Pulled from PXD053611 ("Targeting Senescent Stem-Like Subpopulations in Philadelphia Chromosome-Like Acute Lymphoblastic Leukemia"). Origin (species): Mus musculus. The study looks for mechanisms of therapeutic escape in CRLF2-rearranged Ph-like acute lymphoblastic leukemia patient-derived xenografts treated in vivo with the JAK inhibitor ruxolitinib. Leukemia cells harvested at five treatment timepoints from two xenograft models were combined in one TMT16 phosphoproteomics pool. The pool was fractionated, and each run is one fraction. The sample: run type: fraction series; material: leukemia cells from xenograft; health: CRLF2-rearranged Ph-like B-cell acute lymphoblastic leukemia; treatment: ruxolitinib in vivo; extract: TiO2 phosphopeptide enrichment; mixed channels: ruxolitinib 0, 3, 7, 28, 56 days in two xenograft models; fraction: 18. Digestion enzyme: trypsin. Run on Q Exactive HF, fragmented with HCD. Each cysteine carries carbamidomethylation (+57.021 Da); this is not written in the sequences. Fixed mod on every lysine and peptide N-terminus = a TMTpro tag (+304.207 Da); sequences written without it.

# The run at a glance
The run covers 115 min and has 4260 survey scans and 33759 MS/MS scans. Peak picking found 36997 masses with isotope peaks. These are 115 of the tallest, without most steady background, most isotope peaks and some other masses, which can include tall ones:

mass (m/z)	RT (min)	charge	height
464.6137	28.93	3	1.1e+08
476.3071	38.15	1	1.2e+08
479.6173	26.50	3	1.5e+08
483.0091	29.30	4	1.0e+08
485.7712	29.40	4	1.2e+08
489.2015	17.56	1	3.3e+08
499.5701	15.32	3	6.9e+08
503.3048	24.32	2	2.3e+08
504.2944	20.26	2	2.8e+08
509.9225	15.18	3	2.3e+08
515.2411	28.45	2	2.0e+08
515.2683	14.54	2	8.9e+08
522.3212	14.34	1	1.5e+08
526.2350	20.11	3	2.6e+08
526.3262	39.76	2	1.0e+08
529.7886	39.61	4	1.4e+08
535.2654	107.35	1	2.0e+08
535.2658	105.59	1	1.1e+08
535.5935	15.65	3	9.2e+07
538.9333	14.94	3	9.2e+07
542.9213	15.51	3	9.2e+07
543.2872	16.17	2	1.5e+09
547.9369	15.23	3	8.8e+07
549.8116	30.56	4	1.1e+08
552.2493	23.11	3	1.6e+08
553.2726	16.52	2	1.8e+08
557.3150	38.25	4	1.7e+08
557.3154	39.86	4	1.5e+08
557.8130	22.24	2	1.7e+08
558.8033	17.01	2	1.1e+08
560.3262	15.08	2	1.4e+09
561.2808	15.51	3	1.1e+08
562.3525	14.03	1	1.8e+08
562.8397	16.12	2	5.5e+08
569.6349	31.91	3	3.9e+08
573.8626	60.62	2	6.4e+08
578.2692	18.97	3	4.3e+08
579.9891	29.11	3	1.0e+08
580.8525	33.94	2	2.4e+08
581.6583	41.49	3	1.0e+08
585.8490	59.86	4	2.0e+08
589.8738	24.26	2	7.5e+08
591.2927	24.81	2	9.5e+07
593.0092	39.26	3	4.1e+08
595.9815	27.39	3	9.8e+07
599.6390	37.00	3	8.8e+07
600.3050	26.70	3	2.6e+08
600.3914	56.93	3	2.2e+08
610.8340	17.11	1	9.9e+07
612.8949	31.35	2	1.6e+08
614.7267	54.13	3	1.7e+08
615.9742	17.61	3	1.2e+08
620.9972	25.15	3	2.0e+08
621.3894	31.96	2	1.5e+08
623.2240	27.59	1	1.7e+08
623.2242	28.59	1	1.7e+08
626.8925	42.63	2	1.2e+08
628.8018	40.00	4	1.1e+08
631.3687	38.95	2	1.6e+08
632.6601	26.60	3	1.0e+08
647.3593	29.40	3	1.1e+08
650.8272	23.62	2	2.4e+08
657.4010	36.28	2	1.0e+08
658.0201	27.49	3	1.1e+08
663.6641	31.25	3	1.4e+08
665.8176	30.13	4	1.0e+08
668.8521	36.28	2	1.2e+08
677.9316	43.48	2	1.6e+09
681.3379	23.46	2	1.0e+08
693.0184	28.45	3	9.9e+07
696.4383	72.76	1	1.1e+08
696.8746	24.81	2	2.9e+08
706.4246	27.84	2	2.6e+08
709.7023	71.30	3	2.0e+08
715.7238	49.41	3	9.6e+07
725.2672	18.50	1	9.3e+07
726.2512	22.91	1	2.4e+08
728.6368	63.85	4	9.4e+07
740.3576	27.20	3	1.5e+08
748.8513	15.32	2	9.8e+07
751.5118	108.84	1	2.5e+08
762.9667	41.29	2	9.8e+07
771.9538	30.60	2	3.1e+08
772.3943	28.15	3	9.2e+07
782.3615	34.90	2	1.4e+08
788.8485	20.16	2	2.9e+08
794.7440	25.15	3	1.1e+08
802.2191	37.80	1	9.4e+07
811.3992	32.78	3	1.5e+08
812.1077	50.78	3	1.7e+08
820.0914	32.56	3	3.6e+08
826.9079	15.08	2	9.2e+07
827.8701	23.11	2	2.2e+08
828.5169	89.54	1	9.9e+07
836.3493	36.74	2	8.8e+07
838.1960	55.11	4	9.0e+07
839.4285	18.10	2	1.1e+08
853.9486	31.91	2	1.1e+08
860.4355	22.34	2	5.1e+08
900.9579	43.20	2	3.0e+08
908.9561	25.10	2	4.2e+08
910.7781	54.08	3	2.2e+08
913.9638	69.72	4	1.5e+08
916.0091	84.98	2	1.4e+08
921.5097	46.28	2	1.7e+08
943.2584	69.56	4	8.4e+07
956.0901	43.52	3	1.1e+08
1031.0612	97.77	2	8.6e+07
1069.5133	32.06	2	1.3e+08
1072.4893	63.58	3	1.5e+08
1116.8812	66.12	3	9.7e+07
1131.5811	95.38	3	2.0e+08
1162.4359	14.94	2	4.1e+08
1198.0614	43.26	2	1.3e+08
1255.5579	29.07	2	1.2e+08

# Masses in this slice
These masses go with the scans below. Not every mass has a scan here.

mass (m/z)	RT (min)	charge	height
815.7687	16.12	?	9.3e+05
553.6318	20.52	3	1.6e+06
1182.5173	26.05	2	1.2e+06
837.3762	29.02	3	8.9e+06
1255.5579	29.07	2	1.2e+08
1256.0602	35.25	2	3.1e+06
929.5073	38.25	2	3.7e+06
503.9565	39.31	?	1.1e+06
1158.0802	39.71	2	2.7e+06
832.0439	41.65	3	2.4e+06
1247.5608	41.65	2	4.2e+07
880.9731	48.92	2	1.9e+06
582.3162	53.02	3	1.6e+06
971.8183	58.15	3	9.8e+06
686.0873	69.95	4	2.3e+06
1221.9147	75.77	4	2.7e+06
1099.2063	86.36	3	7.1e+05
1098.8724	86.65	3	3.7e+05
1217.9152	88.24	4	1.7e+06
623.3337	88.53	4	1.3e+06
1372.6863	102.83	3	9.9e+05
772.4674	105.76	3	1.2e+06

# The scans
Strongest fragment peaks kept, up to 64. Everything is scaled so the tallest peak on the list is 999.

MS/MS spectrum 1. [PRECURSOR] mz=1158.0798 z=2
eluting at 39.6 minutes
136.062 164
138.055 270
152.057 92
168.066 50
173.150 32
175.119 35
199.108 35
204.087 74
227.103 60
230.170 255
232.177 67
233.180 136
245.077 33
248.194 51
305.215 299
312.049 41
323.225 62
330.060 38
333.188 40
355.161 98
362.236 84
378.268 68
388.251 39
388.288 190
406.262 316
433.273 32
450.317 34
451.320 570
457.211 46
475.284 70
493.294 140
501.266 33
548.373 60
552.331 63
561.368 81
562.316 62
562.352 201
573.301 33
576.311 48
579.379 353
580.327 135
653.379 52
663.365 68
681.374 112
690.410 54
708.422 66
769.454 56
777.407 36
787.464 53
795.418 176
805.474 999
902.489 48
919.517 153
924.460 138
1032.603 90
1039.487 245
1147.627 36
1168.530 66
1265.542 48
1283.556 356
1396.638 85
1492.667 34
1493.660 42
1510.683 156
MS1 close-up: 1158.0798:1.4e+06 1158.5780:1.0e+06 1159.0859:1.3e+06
Interpreted peaks: {"y1": 451.320, "y2": 579.379, "y3": 708.422, "y4": 805.474, "y5": 919.517, "y6": 1032.603, "y7": 1147.627, "b1": 406.262, "b2": 493.294, "b3": 580.327, "b4": 681.374, "b5": 795.418, "b6": 924.460, "b7": 1039.487, "b8": 1168.530, "b9": 1283.556, "b10": 1396.638, "b11": 1510.683, "y2-H2O": 561.368, "y2-NH3": 562.352, "y3-H2O": 690.410, "y4-H2O": 787.464, "y5-NH3": 902.489, "b2-H2O": 475.284, "b3-H2O": 562.316, "b4-H2O": 663.365, "b5-H2O": 777.407, "b9-H2O": 1265.542, "b11-H2O": 1492.667, "b11-NH3": 1493.660, "a1": 378.268, "a3": 552.331, "a4": 653.379, "internal PE-CO": 199.108, "internal PE": 227.103, "internal ED": 245.077, "internal PEQ": 355.161, "cleaved tag": 305.215}
Rank 1: TSSTNEDEDLNPEQK
Reliability: very strong

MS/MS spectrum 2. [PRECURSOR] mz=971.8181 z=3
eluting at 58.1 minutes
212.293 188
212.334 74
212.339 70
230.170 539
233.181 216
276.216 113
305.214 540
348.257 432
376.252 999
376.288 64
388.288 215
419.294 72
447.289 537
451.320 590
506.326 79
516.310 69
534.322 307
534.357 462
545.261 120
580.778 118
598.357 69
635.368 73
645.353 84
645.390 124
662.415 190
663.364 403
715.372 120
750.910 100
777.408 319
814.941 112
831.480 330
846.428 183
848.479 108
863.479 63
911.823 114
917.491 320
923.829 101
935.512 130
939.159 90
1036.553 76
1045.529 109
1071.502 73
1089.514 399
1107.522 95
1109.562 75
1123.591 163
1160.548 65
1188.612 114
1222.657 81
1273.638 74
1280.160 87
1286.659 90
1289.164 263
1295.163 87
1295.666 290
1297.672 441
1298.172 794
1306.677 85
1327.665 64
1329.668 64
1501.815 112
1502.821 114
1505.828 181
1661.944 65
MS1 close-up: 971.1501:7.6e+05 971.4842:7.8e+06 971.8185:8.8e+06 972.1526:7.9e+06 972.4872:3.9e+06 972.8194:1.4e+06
Interpreted peaks: {"y1": 451.320, "b1": 376.252, "b2": 447.289, "b3": 534.322, "b4": 663.364, "b5": 777.408, "b3-H2O": 516.310, "b4-H2O": 645.353, "b6-H3PO4": 846.428, "b8-H3PO4": 1089.514, "b9-H3PO4": 1160.548, "a1": 348.257, "a2": 419.294, "a3": 506.326, "a4": 635.368, "cleaved tag": 305.214}
Rank 1: AASENS(ph)QDAFRVVSTSGEQLK picked at isotope +1
Reliability: moderate

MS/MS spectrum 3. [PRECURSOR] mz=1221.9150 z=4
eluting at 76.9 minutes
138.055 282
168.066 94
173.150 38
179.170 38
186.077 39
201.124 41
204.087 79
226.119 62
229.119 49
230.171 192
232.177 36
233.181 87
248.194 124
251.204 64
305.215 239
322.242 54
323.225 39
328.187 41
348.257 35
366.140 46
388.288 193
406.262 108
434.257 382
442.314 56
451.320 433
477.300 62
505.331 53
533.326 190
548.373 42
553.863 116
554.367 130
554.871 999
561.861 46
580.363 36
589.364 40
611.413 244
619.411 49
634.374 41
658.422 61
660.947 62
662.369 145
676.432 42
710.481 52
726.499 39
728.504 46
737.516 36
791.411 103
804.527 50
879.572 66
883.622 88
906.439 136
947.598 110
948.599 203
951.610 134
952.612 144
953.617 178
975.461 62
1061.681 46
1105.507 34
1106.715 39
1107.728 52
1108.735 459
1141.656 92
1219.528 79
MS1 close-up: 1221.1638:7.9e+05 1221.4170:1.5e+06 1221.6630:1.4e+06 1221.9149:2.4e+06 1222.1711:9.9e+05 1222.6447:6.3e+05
Interpreted peaks: {"y1": 451.320, "y2": 883.622, "y2++": 442.314, "y4": 1108.735, "y4++": 554.871, "b3": 634.374, "internal ALT(ph)": 366.140, "internal PQK": 658.422, "cleaved tag": 305.215}
Rank 1: LTDPGLSSLSALSSQVANLPNTVQHM(ox)LLSDALT(ph)PQKK picked at isotope +1
Reliability: very weak
Other contenders: LTDP(ox)GLS(ph)SLSALSSQVANLPNTVQHMLLSDALTPQKK picked at isotope +1 (very weak); LTDPGLS(ph)SLSALSSQVANLPNTVQHM(ox)LLSDALTPQKK picked at isotope +1 (very weak); LTDPGLS(ph)SLSALSSQVAN(deam)LPNTVQHM(ox)LLSDALTPQKK (very weak)

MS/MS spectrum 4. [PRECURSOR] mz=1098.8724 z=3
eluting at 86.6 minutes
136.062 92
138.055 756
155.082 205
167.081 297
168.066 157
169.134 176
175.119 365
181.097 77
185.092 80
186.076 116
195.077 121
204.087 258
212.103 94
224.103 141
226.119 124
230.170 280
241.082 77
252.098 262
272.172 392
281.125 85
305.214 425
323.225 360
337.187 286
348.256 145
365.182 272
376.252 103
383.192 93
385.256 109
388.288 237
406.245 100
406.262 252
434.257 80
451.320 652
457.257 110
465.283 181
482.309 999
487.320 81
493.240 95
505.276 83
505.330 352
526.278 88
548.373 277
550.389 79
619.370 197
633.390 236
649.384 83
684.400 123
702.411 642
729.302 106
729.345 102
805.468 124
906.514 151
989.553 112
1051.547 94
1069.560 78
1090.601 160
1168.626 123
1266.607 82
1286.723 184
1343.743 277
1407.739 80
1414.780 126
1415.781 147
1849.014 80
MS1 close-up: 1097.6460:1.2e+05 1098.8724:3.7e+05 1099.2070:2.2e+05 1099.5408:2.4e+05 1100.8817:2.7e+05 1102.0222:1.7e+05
Interpreted peaks: {"y1": 175.119, "y3": 385.256, "y4": 482.309, "y5": 619.370, "y7": 805.468, "y8": 906.514, "y13": 1407.739, "b1": 406.262, "b2": 505.330, "b3": 633.390, "y4-NH3": 465.283, "y9-CH4SO": 989.553, "y10-CH4SO": 1090.601, "y12-CH4SO": 1286.723, "y13-CH4SO": 1343.743, "y14-CH4SO": 1414.780, "b2-H2O": 487.320, "b4-H3PO4": 702.411, "b9-H3PO4": 1266.607, "internal AGP": 226.119, "cleaved tag": 305.214, "y14-CH4SO M+1": 1415.781}
Rank 1: TVQS(ph)PNSS(ph)VPSPGLAGPVTM(ox)TSVHPPIR picked at isotope +1
Reliability: very weak
Other contenders: TVQS(ph)PNSSVPS(ph)PGLAGPVTM(ox)TSVHPPIR picked at isotope +1 (very weak); TVQS(ph)PNS(ph)SVPSPGLAGPVTM(ox)TSVHPPIR picked at isotope +1 (very weak)
The fragments leave the site open.

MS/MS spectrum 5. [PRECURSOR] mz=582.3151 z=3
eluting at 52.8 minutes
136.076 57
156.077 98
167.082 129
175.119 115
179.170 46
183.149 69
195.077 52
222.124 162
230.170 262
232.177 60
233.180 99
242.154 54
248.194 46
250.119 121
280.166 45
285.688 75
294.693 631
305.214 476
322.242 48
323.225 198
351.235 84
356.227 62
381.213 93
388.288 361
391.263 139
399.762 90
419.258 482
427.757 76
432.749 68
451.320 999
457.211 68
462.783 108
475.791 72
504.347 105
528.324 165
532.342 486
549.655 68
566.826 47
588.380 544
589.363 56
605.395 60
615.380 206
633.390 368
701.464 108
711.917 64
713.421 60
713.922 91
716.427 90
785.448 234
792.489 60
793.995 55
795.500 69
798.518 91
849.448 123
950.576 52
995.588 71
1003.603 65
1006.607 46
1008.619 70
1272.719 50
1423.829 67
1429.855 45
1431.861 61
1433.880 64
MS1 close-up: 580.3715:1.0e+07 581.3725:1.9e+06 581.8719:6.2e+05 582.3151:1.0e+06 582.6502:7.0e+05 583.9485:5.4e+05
Interpreted peaks: {"y1": 451.320, "y2": 588.380, "y2++": 294.693, "y3": 701.464, "y3++": 351.235, "y4": 798.518, "y4++": 399.762, "b1": 419.258, "b2": 532.342, "b3": 633.390, "b3-H2O": 615.380, "b4-CH4SO": 716.427, "b5-H3PO4": 849.448, "a1": 391.263, "a2": 504.347, "a3": 605.395, "precursor-H3PO4+++": 549.655, "cleaved tag": 305.214}
Rank 1: NLTM(ox)S(ph)PLHK
Reliability: very strong

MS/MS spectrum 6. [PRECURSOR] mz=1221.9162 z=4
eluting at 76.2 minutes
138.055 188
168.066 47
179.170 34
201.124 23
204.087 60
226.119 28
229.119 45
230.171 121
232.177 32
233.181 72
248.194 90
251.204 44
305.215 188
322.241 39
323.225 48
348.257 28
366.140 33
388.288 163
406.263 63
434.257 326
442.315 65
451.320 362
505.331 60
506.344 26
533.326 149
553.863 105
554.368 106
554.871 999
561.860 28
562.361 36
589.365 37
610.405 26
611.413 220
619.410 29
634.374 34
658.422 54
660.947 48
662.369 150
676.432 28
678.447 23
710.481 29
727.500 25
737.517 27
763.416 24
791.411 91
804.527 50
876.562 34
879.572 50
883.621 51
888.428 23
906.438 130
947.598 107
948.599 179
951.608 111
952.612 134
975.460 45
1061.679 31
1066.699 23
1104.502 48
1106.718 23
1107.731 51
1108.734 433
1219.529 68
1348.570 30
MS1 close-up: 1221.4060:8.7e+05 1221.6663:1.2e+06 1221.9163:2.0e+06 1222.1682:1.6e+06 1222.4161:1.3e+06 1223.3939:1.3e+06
Interpreted peaks: {"y1": 451.320, "y2": 883.621, "y2++": 442.315, "y3++": 506.344, "y4": 1108.734, "y4++": 554.871, "b3": 634.374, "internal PQK": 658.422, "cleaved tag": 305.215}
Rank 1: LTDPGLSSLSALSSQVANLPNTVQHM(ox)LLSDALT(ph)PQKK picked at isotope +1
Reliability: very weak
Other contenders: LTDP(ox)GLSSLSALSSQVANLPNTVQHMLLS(ph)DALTPQKK picked at isotope +1 (very weak); LTDPGLS(ph)SLSALSSQVANLPNTVQHM(ox)LLSDALTPQKK picked at isotope +1 (very weak); LTDPGLSSLSALSSQVANLPNTVQHM(ox)LLS(ph)DALTPQKK picked at isotope +1 (very weak)
The fragments leave the site open.

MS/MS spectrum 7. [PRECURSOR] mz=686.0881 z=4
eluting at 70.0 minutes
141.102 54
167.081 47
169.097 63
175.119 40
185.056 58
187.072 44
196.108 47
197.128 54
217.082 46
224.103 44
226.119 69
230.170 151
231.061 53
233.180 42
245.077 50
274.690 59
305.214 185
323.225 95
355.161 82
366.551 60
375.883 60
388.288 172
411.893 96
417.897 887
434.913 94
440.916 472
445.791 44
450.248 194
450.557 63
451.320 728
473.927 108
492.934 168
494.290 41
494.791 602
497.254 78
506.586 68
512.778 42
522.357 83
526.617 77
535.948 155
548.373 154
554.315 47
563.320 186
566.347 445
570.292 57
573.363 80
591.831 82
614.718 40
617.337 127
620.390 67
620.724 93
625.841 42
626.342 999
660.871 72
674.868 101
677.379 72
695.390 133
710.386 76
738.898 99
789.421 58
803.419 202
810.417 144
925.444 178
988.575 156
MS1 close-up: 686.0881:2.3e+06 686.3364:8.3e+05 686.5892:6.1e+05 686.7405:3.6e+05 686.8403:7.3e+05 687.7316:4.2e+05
Interpreted peaks: {"y1": 451.320, "y2": 566.347, "y3": 695.390, "y4": 810.417, "y5": 925.444, "b6": 988.575, "b6++": 494.791, "b7++": 563.320, "b7+++": 375.883, "b8++": 591.831, "b9+++": 450.557, "b11+++": 506.586, "y3-H2O": 677.379, "b7-H2O++": 554.315, "b9-H3PO4++": 626.342, "b10-H3PO4++": 674.868, "b11-H3PO4++": 710.386, "b12-H3PO4++": 738.898, "b13-H3PO4++": 803.419, "internal PA-CO": 141.102, "internal PA": 169.097, "internal EG": 187.072, "internal DE-CO": 217.082, "internal PAG": 226.119, "internal DD": 231.061, "internal DE": 245.077, "internal PAGE": 355.161, "cleaved tag": 305.214}
Rank 1: RILEGDHGS(ph)PAGEIDDEDK
Reliability: very strong

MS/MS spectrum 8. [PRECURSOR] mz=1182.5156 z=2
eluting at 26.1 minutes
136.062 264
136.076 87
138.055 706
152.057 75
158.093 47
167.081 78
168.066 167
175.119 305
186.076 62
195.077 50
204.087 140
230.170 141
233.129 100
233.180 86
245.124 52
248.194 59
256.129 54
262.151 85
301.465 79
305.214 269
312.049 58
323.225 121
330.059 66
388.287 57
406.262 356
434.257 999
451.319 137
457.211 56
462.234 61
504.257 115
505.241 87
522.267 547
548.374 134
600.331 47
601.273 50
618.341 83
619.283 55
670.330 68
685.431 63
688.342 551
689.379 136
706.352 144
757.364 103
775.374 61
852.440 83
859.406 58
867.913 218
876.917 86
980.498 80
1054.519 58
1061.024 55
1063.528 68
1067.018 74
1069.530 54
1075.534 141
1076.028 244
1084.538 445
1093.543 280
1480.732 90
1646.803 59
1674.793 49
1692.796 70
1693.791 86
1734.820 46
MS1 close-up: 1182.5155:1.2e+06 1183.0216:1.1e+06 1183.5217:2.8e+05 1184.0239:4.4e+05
Interpreted peaks: {"y1": 175.119, "y2": 262.151, "y4": 522.267, "b1": 434.257, "b3": 618.341, "b4": 689.379, "b5": 852.440, "b6": 980.498, "y1-NH3": 158.093, "y2-NH3": 245.124, "y4-H2O": 504.257, "y4-NH3": 505.241, "y6-H3PO4": 688.342, "b3-H2O": 600.331, "b11-H3PO4": 1480.732, "a1": 406.262, "internal PSA": 256.129, "imm Y": 136.076, "cleaved tag": 305.214}
Rank 1: EPSAYQSSTRS(ph)PS(ph)PYSR
Reliability: very weak
Other contenders: EPSAYQS(ph)STRSPS(ph)PYSR (very weak); EPSAYQS(ph)STRS(ph)PSPYSR (very weak); EPSAYQSS(ph)TRSPS(ph)PYSR (very weak)
The fragments leave the site open.

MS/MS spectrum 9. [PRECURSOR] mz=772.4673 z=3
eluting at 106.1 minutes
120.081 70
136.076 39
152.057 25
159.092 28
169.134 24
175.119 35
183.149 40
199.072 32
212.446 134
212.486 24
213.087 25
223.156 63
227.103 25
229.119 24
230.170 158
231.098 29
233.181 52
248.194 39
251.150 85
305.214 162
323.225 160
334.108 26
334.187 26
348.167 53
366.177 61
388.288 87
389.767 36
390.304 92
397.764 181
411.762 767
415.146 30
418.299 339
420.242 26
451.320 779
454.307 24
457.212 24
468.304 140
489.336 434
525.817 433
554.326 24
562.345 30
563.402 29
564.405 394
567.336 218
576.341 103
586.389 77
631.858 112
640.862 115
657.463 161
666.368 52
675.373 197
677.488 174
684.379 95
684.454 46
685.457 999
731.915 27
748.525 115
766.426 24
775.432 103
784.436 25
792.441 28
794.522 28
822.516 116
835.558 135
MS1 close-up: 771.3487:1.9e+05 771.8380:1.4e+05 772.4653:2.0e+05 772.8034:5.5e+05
Interpreted peaks: {"y1": 451.320, "y2": 564.405, "y3": 677.488, "y4": 748.525, "y5": 835.558, "b1": 418.299, "b2": 489.336, "b3": 586.389, "b4": 685.457, "b5": 822.516, "b5++": 411.762, "b6++": 468.304, "b7++": 525.817, "b8++": 576.341, "b9++": 640.862, "b10++": 684.379, "b12++": 784.436, "b8-H2O++": 567.336, "b9-H2O++": 631.858, "b10-H2O++": 675.373, "b11-H2O++": 731.915, "b12-H2O++": 775.432, "a1": 390.304, "a4": 657.463, "a5": 794.522, "internal TE-H2O": 213.087, "internal HI-CO": 223.156, "internal ID": 229.119, "internal TE": 231.098, "internal HI": 251.150, "internal PVH": 334.187, "internal HID": 366.177, "cleaved tag": 305.214}
Rank 1: IAPVHIDTESISALIK
Reliability: very strong

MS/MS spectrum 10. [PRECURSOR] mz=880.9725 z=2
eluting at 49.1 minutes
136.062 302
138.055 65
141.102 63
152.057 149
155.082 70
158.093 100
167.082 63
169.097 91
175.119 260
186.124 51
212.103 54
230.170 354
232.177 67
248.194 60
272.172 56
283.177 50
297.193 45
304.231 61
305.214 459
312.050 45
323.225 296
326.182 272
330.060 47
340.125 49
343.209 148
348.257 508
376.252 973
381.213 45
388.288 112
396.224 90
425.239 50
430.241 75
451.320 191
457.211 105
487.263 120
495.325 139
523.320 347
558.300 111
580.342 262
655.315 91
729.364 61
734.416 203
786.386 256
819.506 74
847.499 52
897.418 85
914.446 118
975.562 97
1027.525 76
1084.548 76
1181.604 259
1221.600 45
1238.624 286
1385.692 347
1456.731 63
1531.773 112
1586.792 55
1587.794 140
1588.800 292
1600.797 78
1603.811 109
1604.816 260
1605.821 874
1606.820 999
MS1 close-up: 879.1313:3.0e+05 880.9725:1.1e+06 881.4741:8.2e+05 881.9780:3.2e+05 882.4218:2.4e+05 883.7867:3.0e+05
Interpreted peaks: {"y1": 175.119, "y3": 343.209, "y4": 430.241, "y5": 487.263, "y6": 558.300, "y8": 729.364, "y9": 786.386, "y10": 914.446, "y11": 1027.525, "y12": 1084.548, "y13": 1181.604, "y14": 1238.624, "y15": 1385.692, "b1": 376.252, "b2": 523.320, "b3": 580.342, "b5": 734.416, "b6": 847.499, "b7": 975.562, "y1-NH3": 158.093, "y3-NH3": 326.182, "y7-NH3": 655.315, "y10-NH3": 897.418, "y14-NH3": 1221.600, "a1": 348.257, "a2": 495.325, "a6": 819.506, "internal PA-CO": 141.102, "internal GP": 155.082, "internal PA": 169.097, "internal GPG": 212.103, "internal PGLQ": 396.224, "cleaved tag": 305.214}
Rank 1: AFGPGLQGGNAGSPAR
Reliability: very strong

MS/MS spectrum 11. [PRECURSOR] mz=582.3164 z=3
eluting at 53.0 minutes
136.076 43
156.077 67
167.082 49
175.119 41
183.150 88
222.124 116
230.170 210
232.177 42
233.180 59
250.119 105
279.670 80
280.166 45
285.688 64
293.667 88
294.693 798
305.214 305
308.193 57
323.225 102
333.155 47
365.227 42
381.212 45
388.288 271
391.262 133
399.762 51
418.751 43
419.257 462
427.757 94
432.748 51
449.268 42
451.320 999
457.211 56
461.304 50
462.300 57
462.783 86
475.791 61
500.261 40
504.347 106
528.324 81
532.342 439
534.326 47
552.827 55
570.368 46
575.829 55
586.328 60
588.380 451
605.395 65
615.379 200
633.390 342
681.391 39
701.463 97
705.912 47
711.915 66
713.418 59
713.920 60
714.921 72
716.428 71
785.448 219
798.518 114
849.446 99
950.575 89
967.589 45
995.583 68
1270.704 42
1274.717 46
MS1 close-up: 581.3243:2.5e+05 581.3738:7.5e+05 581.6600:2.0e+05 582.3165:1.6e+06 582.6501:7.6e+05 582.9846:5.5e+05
Same precursor as scan 5 and at about the same time. Recurring here: scan 5's b2, b3, y1, y2, y2++, y3, y4 and y4++.
Interpreted peaks: {"y1": 451.320, "y2": 588.380, "y2++": 294.693, "y3": 701.463, "y4": 798.518, "y4++": 399.762, "b1": 419.257, "b2": 532.342, "b3": 633.390, "y2-H2O": 570.368, "b3-H2O": 615.379, "b4-CH4SO": 716.428, "b5-H3PO4": 849.446, "a1": 391.262, "a2": 504.347, "a3": 605.395, "cleaved tag": 305.214}
Rank 1: NLTM(ox)S(ph)PLHK
Reliability: very strong

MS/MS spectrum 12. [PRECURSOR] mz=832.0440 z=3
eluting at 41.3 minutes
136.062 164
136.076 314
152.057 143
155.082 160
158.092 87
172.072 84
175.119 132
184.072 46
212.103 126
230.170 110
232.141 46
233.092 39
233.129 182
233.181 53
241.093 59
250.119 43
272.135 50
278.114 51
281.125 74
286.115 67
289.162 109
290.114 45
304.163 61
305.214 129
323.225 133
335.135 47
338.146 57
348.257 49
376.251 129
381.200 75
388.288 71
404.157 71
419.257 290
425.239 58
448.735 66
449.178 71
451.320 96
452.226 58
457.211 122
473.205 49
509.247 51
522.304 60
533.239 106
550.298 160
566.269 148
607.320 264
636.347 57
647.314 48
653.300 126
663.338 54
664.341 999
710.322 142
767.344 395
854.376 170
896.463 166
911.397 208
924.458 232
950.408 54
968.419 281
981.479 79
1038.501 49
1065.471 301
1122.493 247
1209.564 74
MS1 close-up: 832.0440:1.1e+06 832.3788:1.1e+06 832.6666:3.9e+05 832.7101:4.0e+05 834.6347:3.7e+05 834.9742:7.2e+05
Interpreted peaks: {"y1": 175.119, "y2": 232.141, "y3": 289.162, "y4": 452.226, "y5": 509.247, "y6": 566.269, "y7": 653.300, "y8": 710.322, "y9": 767.344, "y10": 854.376, "y11": 911.397, "y12": 968.419, "y13": 1065.471, "y13++": 533.239, "y14": 1122.493, "b1": 419.257, "b2": 550.298, "b3": 607.320, "b4": 664.341, "b6": 924.458, "b7": 981.479, "b8": 1038.501, "b10": 1209.564, "y1-NH3": 158.092, "y3-NH3": 272.135, "y12-H2O": 950.408, "b4-NH3": 647.314, "a2": 522.304, "a4": 636.347, "a6": 896.463, "internal GP": 155.082, "internal GN": 172.072, "internal GGP": 212.103, "internal NY-CO": 250.119, "internal NY": 278.114, "internal GGGN": 286.115, "internal GNY": 335.135, "imm Y": 136.076, "cleaved tag": 305.214}
Rank 1: NMGGPYGGGNYGPGGSGGSGGYGGR
Reliability: very strong

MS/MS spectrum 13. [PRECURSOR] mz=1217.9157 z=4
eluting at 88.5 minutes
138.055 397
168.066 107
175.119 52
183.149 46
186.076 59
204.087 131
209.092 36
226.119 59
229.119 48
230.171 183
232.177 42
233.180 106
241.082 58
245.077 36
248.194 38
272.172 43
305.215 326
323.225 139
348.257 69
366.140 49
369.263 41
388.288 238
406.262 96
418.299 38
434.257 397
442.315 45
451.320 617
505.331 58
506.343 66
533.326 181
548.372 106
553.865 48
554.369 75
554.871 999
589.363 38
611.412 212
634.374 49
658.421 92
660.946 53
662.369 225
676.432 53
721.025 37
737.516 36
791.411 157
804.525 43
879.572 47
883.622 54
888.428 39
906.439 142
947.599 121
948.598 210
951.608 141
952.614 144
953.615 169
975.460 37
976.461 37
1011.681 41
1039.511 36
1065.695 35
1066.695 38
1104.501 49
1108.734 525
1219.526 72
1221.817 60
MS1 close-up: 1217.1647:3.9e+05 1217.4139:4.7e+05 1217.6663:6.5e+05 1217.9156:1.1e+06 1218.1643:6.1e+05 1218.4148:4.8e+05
Interpreted peaks: {"y1": 451.320, "y2": 883.622, "y2++": 442.315, "y3": 1011.681, "y3++": 506.343, "y4": 1108.734, "y4++": 554.871, "b1": 418.299, "b3": 634.374, "internal PQK": 658.421, "cleaved tag": 305.215}
Rank 1: LTDPGLS(ph)SLSALSSQVAN(deam)LPNTVQHMLLSDALTPQKK
Reliability: very weak
Other contenders: LTDPGLS(ph)SLSALSSQVANLPN(deam)TVQHMLLSDALTPQKK (very weak); LTDPGLSSLSALSSQVANLPNTVQHMLLSDALT(ph)PQKK picked at isotope +1 (very weak); LTDPGLS(ph)SLSALSSQVANLPNTVQHMLLSDALTPQKK picked at isotope +1 (very weak)

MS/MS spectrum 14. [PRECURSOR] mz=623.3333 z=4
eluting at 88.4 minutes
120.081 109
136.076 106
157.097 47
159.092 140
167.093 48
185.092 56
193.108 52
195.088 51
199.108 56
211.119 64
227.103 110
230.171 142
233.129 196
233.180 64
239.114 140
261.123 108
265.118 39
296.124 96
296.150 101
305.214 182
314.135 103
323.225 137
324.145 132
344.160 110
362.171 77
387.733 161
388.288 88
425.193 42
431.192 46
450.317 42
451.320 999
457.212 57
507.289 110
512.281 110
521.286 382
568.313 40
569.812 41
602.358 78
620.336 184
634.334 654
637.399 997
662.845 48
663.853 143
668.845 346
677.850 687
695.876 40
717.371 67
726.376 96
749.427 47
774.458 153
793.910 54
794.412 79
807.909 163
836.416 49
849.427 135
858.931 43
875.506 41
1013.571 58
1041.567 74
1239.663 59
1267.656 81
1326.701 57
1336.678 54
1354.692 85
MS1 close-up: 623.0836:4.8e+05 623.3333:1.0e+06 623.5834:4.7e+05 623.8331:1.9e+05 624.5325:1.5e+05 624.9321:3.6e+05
Interpreted peaks: {"y1": 451.320, "y2": 637.399, "y3": 774.458, "y3++": 387.733, "y4": 875.506, "y6++": 568.313, "b7": 1041.567, "b7++": 521.286, "b8++": 569.812, "b9": 1267.656, "b9++": 634.334, "b10": 1354.692, "b10++": 677.850, "b11++": 726.376, "b12++": 807.909, "b3-NH3": 602.358, "b4-NH3": 749.427, "b7-H2O++": 512.281, "b10-H2O": 1336.678, "b10-H2O++": 668.845, "b11-H2O++": 717.371, "b13-H2O++": 849.427, "a7": 1013.571, "a9": 1239.663, "a10": 1326.701, "internal SP-CO": 157.097, "internal SP": 185.092, "internal PE-CO": 199.108, "internal TH-CO": 211.119, "internal PE": 227.103, "internal PY-CO": 233.129, "internal TH": 239.114, "internal PY": 261.123, "internal YT": 265.118, "internal SPE-H2O": 296.124, "internal HW-CO": 296.150, "internal SPE": 314.135, "internal HW": 324.145, "internal PYT-H2O": 344.160, "internal PYT": 362.171, "internal THW": 425.193, "imm F": 120.081, "imm Y": 136.076, "imm W": 159.092, "cleaved tag": 305.214}
Rank 1: RTGFSTSPESPYTHWK picked at isotope +1
Reliability: very strong

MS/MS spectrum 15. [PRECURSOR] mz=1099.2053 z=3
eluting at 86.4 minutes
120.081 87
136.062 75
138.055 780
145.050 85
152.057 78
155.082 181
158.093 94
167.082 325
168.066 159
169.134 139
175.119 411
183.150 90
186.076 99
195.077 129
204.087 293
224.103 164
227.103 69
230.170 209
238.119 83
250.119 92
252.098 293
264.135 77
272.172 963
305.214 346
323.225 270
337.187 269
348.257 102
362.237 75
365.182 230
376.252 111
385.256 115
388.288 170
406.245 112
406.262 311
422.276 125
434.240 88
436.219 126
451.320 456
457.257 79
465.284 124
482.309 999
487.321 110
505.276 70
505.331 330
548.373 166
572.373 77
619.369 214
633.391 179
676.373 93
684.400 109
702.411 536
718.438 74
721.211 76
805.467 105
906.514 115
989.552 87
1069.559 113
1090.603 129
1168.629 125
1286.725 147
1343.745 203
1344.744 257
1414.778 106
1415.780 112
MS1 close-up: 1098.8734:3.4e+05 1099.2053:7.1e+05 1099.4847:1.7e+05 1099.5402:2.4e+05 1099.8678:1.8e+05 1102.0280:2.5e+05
Interpreted peaks: {"y1": 175.119, "y3": 385.256, "y4": 482.309, "y5": 619.369, "y6": 718.438, "y7": 805.467, "y8": 906.514, "b1": 406.262, "b2": 505.331, "b3": 633.391, "y1-NH3": 158.093, "y4-NH3": 465.284, "y9-CH4SO": 989.552, "y10-CH4SO": 1090.603, "y12-CH4SO": 1286.725, "y13-CH4SO": 1343.745, "y14-CH4SO": 1414.778, "b2-H2O": 487.321, "b4-H3PO4": 702.411, "cleaved tag": 305.214, "y13-CH4SO M+1": 1344.744, "y14-CH4SO M+1": 1415.780}
Rank 1: TVQS(ph)PNSSVPS(ph)PGLAGPVTM(ox)TSVHPPIR picked at isotope +2
Reliability: very weak
Other contenders: TVQS(ph)PNSS(ph)VPSPGLAGPVTM(ox)TSVHPPIR picked at isotope +2 (very weak); TVQS(ph)PNS(ph)SVPSP(ox)GLAGPVTMTSVHPPIR picked at isotope +2 (very weak); TVQS(ph)PNS(ph)SVPSPGLAGPVTM(ox)TSVHPPIR picked at isotope +2 (very weak)
The fragments leave the site open.

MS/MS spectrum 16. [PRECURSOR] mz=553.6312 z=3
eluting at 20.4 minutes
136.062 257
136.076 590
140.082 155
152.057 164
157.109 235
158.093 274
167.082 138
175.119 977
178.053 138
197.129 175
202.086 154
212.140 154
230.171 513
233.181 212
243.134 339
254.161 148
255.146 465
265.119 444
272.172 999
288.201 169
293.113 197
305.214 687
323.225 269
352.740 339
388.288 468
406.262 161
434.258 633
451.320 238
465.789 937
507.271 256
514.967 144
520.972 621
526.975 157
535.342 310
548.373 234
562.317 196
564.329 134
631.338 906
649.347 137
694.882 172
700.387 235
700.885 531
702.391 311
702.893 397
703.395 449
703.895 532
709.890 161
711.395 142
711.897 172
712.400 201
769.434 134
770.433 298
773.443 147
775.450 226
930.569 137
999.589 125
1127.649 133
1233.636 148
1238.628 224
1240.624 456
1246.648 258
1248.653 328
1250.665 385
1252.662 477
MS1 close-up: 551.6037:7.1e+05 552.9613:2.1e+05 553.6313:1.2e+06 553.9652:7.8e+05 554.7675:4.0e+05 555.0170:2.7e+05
Interpreted peaks: {"y1": 175.119, "y2": 272.172, "y3++": 352.740, "y5": 930.569, "y5++": 465.789, "b1": 434.258, "b2": 562.317, "y1-H2O": 157.109, "y1-NH3": 158.093, "y2-H2O": 254.161, "y2-NH3": 255.146, "y6-H3PO4": 999.589, "y7-H3PO4": 1127.649, "y7-H3PO4++": 564.329, "b3-H3PO4": 631.338, "a1": 406.262, "precursor-H3PO4+++": 520.972, "cleaved tag": 305.214}
Rank 1: EQS(ph)PEKPR
Reliability: very strong

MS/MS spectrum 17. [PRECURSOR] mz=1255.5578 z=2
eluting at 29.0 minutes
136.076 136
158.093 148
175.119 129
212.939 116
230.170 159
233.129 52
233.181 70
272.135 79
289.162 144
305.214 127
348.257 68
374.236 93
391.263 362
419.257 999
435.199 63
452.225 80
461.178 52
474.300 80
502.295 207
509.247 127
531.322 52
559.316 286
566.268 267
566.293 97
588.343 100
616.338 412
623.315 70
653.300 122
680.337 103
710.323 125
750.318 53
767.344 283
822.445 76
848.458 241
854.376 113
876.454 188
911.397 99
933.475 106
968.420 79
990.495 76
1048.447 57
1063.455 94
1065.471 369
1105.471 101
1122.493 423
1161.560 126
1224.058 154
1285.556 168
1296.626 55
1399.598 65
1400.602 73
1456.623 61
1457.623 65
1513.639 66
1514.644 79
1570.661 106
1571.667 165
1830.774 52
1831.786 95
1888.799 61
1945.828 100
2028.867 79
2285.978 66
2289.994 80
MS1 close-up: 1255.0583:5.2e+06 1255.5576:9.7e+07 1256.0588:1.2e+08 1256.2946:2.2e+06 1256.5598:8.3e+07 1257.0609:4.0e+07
Compared with scan 12, this peptide measures about 15.99 Da heavier. Recurring here: that scan's y7, y8, y9, y10, y11, y12, y13 and y14. Shifted by that mass: that scan's b2 to 566.293, b3 to 623.315, b4 to 680.337.
Interpreted peaks: {"y1": 175.119, "y3": 289.162, "y4": 452.225, "y5": 509.247, "y6": 566.268, "y7": 653.300, "y8": 710.323, "y9": 767.344, "y10": 854.376, "y11": 911.397, "y12": 968.420, "y13": 1065.471, "y14": 1122.493, "y15": 1285.556, "y16": 1399.598, "y17": 1456.623, "y18": 1513.639, "y19": 1570.661, "y21": 1830.774, "b1": 419.257, "b2": 566.293, "b3": 623.315, "b4": 680.337, "y1-NH3": 158.093, "y3-NH3": 272.135, "y4-NH3": 435.199, "y9-NH3": 750.318, "y13-NH3": 1048.447, "y14-NH3": 1105.471, "b2-CH4SO": 502.295, "b3-CH4SO": 559.316, "b4-CH4SO": 616.338, "b6-CH4SO": 876.454, "b7-CH4SO": 933.475, "b8-CH4SO": 990.495, "b10-CH4SO": 1161.560, "a1": 391.263, "imm Y": 136.076, "cleaved tag": 305.214, "y16 M+1": 1400.602, "y17 M+1": 1457.623, "y18 M+1": 1514.644, "y19 M+1": 1571.667, "y21 M+1": 1831.786}
Rank 1: NM(ox)GGPYGGGNYGPGGSGGSGGYGGR
Reliability: very strong

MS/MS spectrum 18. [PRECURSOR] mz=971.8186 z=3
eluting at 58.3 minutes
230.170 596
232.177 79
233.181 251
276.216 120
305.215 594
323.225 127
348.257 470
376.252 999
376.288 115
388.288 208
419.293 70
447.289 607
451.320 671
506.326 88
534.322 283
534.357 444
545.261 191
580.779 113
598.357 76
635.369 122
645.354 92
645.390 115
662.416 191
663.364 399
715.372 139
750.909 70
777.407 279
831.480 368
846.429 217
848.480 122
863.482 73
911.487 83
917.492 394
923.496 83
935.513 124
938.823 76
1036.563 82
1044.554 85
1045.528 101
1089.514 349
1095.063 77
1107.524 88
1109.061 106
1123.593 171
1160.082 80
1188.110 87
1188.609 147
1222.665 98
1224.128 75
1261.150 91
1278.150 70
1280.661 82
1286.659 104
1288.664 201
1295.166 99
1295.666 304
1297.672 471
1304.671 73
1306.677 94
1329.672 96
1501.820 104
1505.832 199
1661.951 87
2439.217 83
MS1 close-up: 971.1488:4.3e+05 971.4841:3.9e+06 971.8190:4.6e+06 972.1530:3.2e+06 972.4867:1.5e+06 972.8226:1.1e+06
Interpreted peaks: {"y1": 451.320, "b1": 376.252, "b2": 447.289, "b3": 534.322, "b4": 663.364, "b5": 777.407, "b4-H2O": 645.354, "b6-H3PO4": 846.429, "b8-H3PO4": 1089.514, "a1": 348.257, "a2": 419.293, "a3": 506.326, "a4": 635.369, "cleaved tag": 305.215}
Rank 1: AASENS(ph)QDAFRVVSTSGEQLK picked at isotope +1
Reliability: moderate
Other contenders: AASENSQDAFRVVSTS(ph)GEQLK picked at isotope +1 (very weak)
The fragments leave the site open.

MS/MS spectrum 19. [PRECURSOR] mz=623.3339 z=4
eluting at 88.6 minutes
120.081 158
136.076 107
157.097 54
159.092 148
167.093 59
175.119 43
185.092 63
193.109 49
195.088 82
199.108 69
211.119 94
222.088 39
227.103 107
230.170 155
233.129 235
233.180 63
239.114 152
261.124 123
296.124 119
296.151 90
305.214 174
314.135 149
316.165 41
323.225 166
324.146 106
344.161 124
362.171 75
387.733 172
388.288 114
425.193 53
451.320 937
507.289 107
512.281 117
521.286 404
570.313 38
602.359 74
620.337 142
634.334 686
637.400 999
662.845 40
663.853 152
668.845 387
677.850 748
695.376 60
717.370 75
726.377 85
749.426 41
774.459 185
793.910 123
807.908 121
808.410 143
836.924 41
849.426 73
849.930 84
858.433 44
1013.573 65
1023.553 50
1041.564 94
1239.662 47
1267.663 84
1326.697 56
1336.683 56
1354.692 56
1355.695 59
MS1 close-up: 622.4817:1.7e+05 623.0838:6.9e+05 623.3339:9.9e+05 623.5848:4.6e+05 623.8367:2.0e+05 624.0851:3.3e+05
Interpreted peaks: {"y1": 451.320, "y2": 637.400, "y3": 774.459, "y3++": 387.733, "b7": 1041.564, "b7++": 521.286, "b9": 1267.663, "b9++": 634.334, "b10": 1354.692, "b10++": 677.850, "b11++": 726.377, "b12++": 807.908, "b13++": 858.433, "b3-NH3": 602.359, "b4-NH3": 749.426, "b7-H2O": 1023.553, "b7-H2O++": 512.281, "b10-H2O": 1336.683, "b10-H2O++": 668.845, "b11-H2O++": 717.370, "b13-H2O++": 849.426, "a7": 1013.573, "a9": 1239.662, "a10": 1326.697, "internal SP-CO": 157.097, "internal SP": 185.092, "internal PE-CO": 199.108, "internal TH-CO": 211.119, "internal PE": 227.103, "internal PY-CO": 233.129, "internal TH": 239.114, "internal PY": 261.124, "internal SPE-H2O": 296.124, "internal HW-CO": 296.151, "internal SPE": 314.135, "internal HW": 324.146, "internal PYT-H2O": 344.161, "internal PYT": 362.171, "internal THW": 425.193, "imm F": 120.081, "imm Y": 136.076, "imm W": 159.092, "cleaved tag": 305.214, "b12++ M+1": 808.410, "b13-H2O++ M+1": 849.930, "b10 M+1": 1355.695}
Rank 1: RTGFSTSPESPYTHWK picked at isotope +1
Reliability: very strong

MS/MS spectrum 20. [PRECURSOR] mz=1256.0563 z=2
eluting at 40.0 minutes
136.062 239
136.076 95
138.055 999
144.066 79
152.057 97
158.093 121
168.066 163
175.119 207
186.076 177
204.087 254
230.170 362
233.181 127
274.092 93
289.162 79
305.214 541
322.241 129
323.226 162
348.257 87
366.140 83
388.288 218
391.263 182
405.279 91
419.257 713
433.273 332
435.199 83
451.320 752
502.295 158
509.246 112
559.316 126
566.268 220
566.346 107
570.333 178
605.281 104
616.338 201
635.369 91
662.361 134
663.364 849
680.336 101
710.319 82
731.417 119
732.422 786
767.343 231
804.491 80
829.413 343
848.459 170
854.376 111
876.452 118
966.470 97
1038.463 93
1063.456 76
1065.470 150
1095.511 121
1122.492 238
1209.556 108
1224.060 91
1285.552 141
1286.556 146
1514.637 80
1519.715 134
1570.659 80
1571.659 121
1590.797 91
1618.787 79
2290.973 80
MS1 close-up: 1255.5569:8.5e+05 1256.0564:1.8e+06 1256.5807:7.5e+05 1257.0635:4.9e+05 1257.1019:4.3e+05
Interpreted peaks: {"y1": 175.119, "y3": 289.162, "y5": 509.246, "y6": 566.268, "y8": 710.319, "y9": 767.343, "y10": 854.376, "y13": 1065.470, "y14": 1122.492, "y15": 1285.552, "y19": 1570.659, "b1": 419.257, "b4": 680.336, "y1-NH3": 158.093, "y4-NH3": 435.199, "b2-CH4SO": 502.295, "b3-CH4SO": 559.316, "b4-CH4SO": 616.338, "b6-CH4SO": 876.452, "a1": 391.263, "imm Y": 136.076, "cleaved tag": 305.214, "y15 M+1": 1286.556, "y19 M+1": 1571.659}
Rank 1: NM(ox)GGPYGGGNYGPGGSGGSGGYGGR picked at isotope +1
Reliability: weak
Other contenders: NM(ox)GGPYGGGN(deam)YGPGGSGGSGGYGGR (very weak)
Deamidation and a 13C precursor both add about 1 Da.

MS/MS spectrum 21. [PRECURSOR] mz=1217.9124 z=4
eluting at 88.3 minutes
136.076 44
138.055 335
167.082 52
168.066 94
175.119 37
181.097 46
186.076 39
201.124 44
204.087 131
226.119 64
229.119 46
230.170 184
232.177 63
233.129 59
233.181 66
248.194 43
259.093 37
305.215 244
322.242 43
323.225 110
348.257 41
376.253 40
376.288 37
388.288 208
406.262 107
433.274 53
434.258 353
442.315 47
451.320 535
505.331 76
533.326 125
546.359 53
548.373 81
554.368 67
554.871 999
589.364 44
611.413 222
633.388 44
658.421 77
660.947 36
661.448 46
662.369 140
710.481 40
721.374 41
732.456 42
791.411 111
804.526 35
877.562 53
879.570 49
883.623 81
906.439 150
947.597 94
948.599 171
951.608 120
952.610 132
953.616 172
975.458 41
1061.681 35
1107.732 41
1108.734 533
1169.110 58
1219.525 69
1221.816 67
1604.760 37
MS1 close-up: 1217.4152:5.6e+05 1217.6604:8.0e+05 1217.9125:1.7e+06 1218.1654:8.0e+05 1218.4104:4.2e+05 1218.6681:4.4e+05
Interpreted peaks: {"y1": 451.320, "y2": 883.623, "y2++": 442.315, "y4": 1108.734, "y4++": 554.871, "y4-NH3++": 546.359, "internal PQK": 658.421, "cleaved tag": 305.215}
Rank 1: LTDPGLSSLSALSSQVAN(deam)LPNTVQHMLLSDALT(ph)PQKK
Reliability: very weak
Other contenders: LTDPGLSSLSALSSQVANLPN(deam)TVQHMLLSDALT(ph)PQKK (very weak)

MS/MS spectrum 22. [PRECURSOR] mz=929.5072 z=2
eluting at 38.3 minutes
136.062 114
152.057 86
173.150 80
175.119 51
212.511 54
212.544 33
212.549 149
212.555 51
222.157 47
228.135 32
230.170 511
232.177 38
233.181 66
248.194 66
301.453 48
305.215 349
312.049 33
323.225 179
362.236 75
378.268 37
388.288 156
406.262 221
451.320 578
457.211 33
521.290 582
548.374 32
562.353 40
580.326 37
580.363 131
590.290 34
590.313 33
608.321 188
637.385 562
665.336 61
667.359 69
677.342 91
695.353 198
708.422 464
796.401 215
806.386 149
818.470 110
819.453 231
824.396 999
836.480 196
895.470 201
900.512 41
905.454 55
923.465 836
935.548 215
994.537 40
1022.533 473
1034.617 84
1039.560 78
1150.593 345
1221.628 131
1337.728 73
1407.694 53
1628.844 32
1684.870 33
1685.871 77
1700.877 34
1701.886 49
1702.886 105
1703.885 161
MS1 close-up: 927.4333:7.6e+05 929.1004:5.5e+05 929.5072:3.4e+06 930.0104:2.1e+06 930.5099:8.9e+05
Interpreted peaks: {"y1": 451.320, "y2": 580.363, "y3": 637.385, "y4": 708.422, "y5": 836.480, "y6": 935.548, "y7": 1034.617, "y10": 1337.728, "b1": 406.262, "b2": 521.290, "b3": 608.321, "b4": 695.353, "b5": 824.396, "b6": 923.465, "b7": 1022.533, "b8": 1150.593, "b9": 1221.628, "b11": 1407.694, "y2-H2O": 562.353, "y5-H2O": 818.470, "y5-NH3": 819.453, "b3-H2O": 590.313, "b4-H2O": 677.342, "b5-H2O": 806.386, "b6-H2O": 905.454, "a1": 378.268, "a3": 580.326, "a4": 667.359, "a5": 796.401, "a6": 895.470, "a7": 994.537, "internal VQ": 228.135, "cleaved tag": 305.215}
Rank 1: TDSSEVVQAGEK
Reliability: very strong

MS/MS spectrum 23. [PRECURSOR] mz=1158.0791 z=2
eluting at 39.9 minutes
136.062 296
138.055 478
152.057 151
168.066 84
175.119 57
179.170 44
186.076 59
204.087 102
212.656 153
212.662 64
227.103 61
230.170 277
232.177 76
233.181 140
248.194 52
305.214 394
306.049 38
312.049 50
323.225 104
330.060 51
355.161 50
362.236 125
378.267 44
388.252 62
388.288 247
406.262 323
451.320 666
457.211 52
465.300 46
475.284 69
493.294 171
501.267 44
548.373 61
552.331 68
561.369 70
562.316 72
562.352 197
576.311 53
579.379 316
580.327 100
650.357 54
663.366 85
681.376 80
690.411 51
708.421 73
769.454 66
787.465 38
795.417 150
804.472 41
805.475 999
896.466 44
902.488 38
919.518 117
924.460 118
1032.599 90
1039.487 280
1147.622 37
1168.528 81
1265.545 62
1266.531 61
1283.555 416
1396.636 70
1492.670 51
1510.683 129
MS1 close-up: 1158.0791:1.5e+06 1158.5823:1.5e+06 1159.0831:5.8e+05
The same precursor as scan 1 and at about the same time. Shared peaks include scan 1's b11, y1, y2, y3, y4, y5, y6 and y7.
Interpreted peaks: {"y1": 451.320, "y2": 579.379, "y3": 708.421, "y4": 805.475, "y5": 919.518, "y6": 1032.599, "y7": 1147.622, "b1": 406.262, "b2": 493.294, "b3": 580.327, "b4": 681.376, "b5": 795.417, "b6": 924.460, "b7": 1039.487, "b8": 1168.528, "b9": 1283.555, "b10": 1396.636, "b11": 1510.683, "y2-H2O": 561.369, "y2-NH3": 562.352, "y3-H2O": 690.411, "y4-H2O": 787.465, "y5-NH3": 902.488, "b2-H2O": 475.284, "b3-H2O": 562.316, "b4-H2O": 663.366, "b9-H2O": 1265.545, "b9-NH3": 1266.531, "b11-H2O": 1492.670, "a1": 378.267, "a2": 465.300, "a3": 552.331, "a6": 896.466, "internal PE": 227.103, "internal PEQ": 355.161, "cleaved tag": 305.214}
Rank 1: TSSTNEDEDLNPEQK
Reliability: very strong

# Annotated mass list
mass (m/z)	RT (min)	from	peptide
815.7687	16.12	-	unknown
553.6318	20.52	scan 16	EQS(ph)PEKPR
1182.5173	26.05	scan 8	EPSAYQSSTRS(ph)PS(ph)PYSR (only a guess)
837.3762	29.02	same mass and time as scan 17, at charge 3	NM(ox)GGPYGGGNYGPGGSGGSGGYGGR
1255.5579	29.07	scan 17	NM(ox)GGPYGGGNYGPGGSGGSGGYGGR
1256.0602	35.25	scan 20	NM(ox)GGPYGGGNYGPGGSGGSGGYGGR picked at isotope +1 (uncertain)
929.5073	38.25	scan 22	TDSSEVVQAGEK
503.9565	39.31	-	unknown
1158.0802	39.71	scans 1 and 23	TSSTNEDEDLNPEQK
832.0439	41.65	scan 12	NMGGPYGGGNYGPGGSGGSGGYGGR
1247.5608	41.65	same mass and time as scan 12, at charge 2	NMGGPYGGGNYGPGGSGGSGGYGGR
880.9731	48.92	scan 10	AFGPGLQGGNAGSPAR
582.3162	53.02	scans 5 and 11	NLTM(ox)S(ph)PLHK
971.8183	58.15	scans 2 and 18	AASENS(ph)QDAFRVVSTSGEQLK picked at isotope +1 (uncertain)
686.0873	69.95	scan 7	RILEGDHGS(ph)PAGEIDDEDK
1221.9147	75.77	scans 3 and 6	LTDPGLSSLSALSSQVANLPNTVQHM(ox)LLSDALT(ph)PQKK picked at isotope +1 (only a guess)
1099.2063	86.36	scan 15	TVQS(ph)PNSSVPS(ph)PGLAGPVTM(ox)TSVHPPIR picked at isotope +2 (site uncertain)
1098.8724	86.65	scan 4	TVQS(ph)PNSS(ph)VPSPGLAGPVTM(ox)TSVHPPIR picked at isotope +1 (site uncertain)
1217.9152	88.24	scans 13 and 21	LTDPGLSSLSALSSQVAN(deam)LPNTVQHMLLSDALT(ph)PQKK (only a guess)
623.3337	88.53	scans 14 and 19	RTGFSTSPESPYTHWK picked at isotope +1
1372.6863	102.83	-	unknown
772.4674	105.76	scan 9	IAPVHIDTESISALIK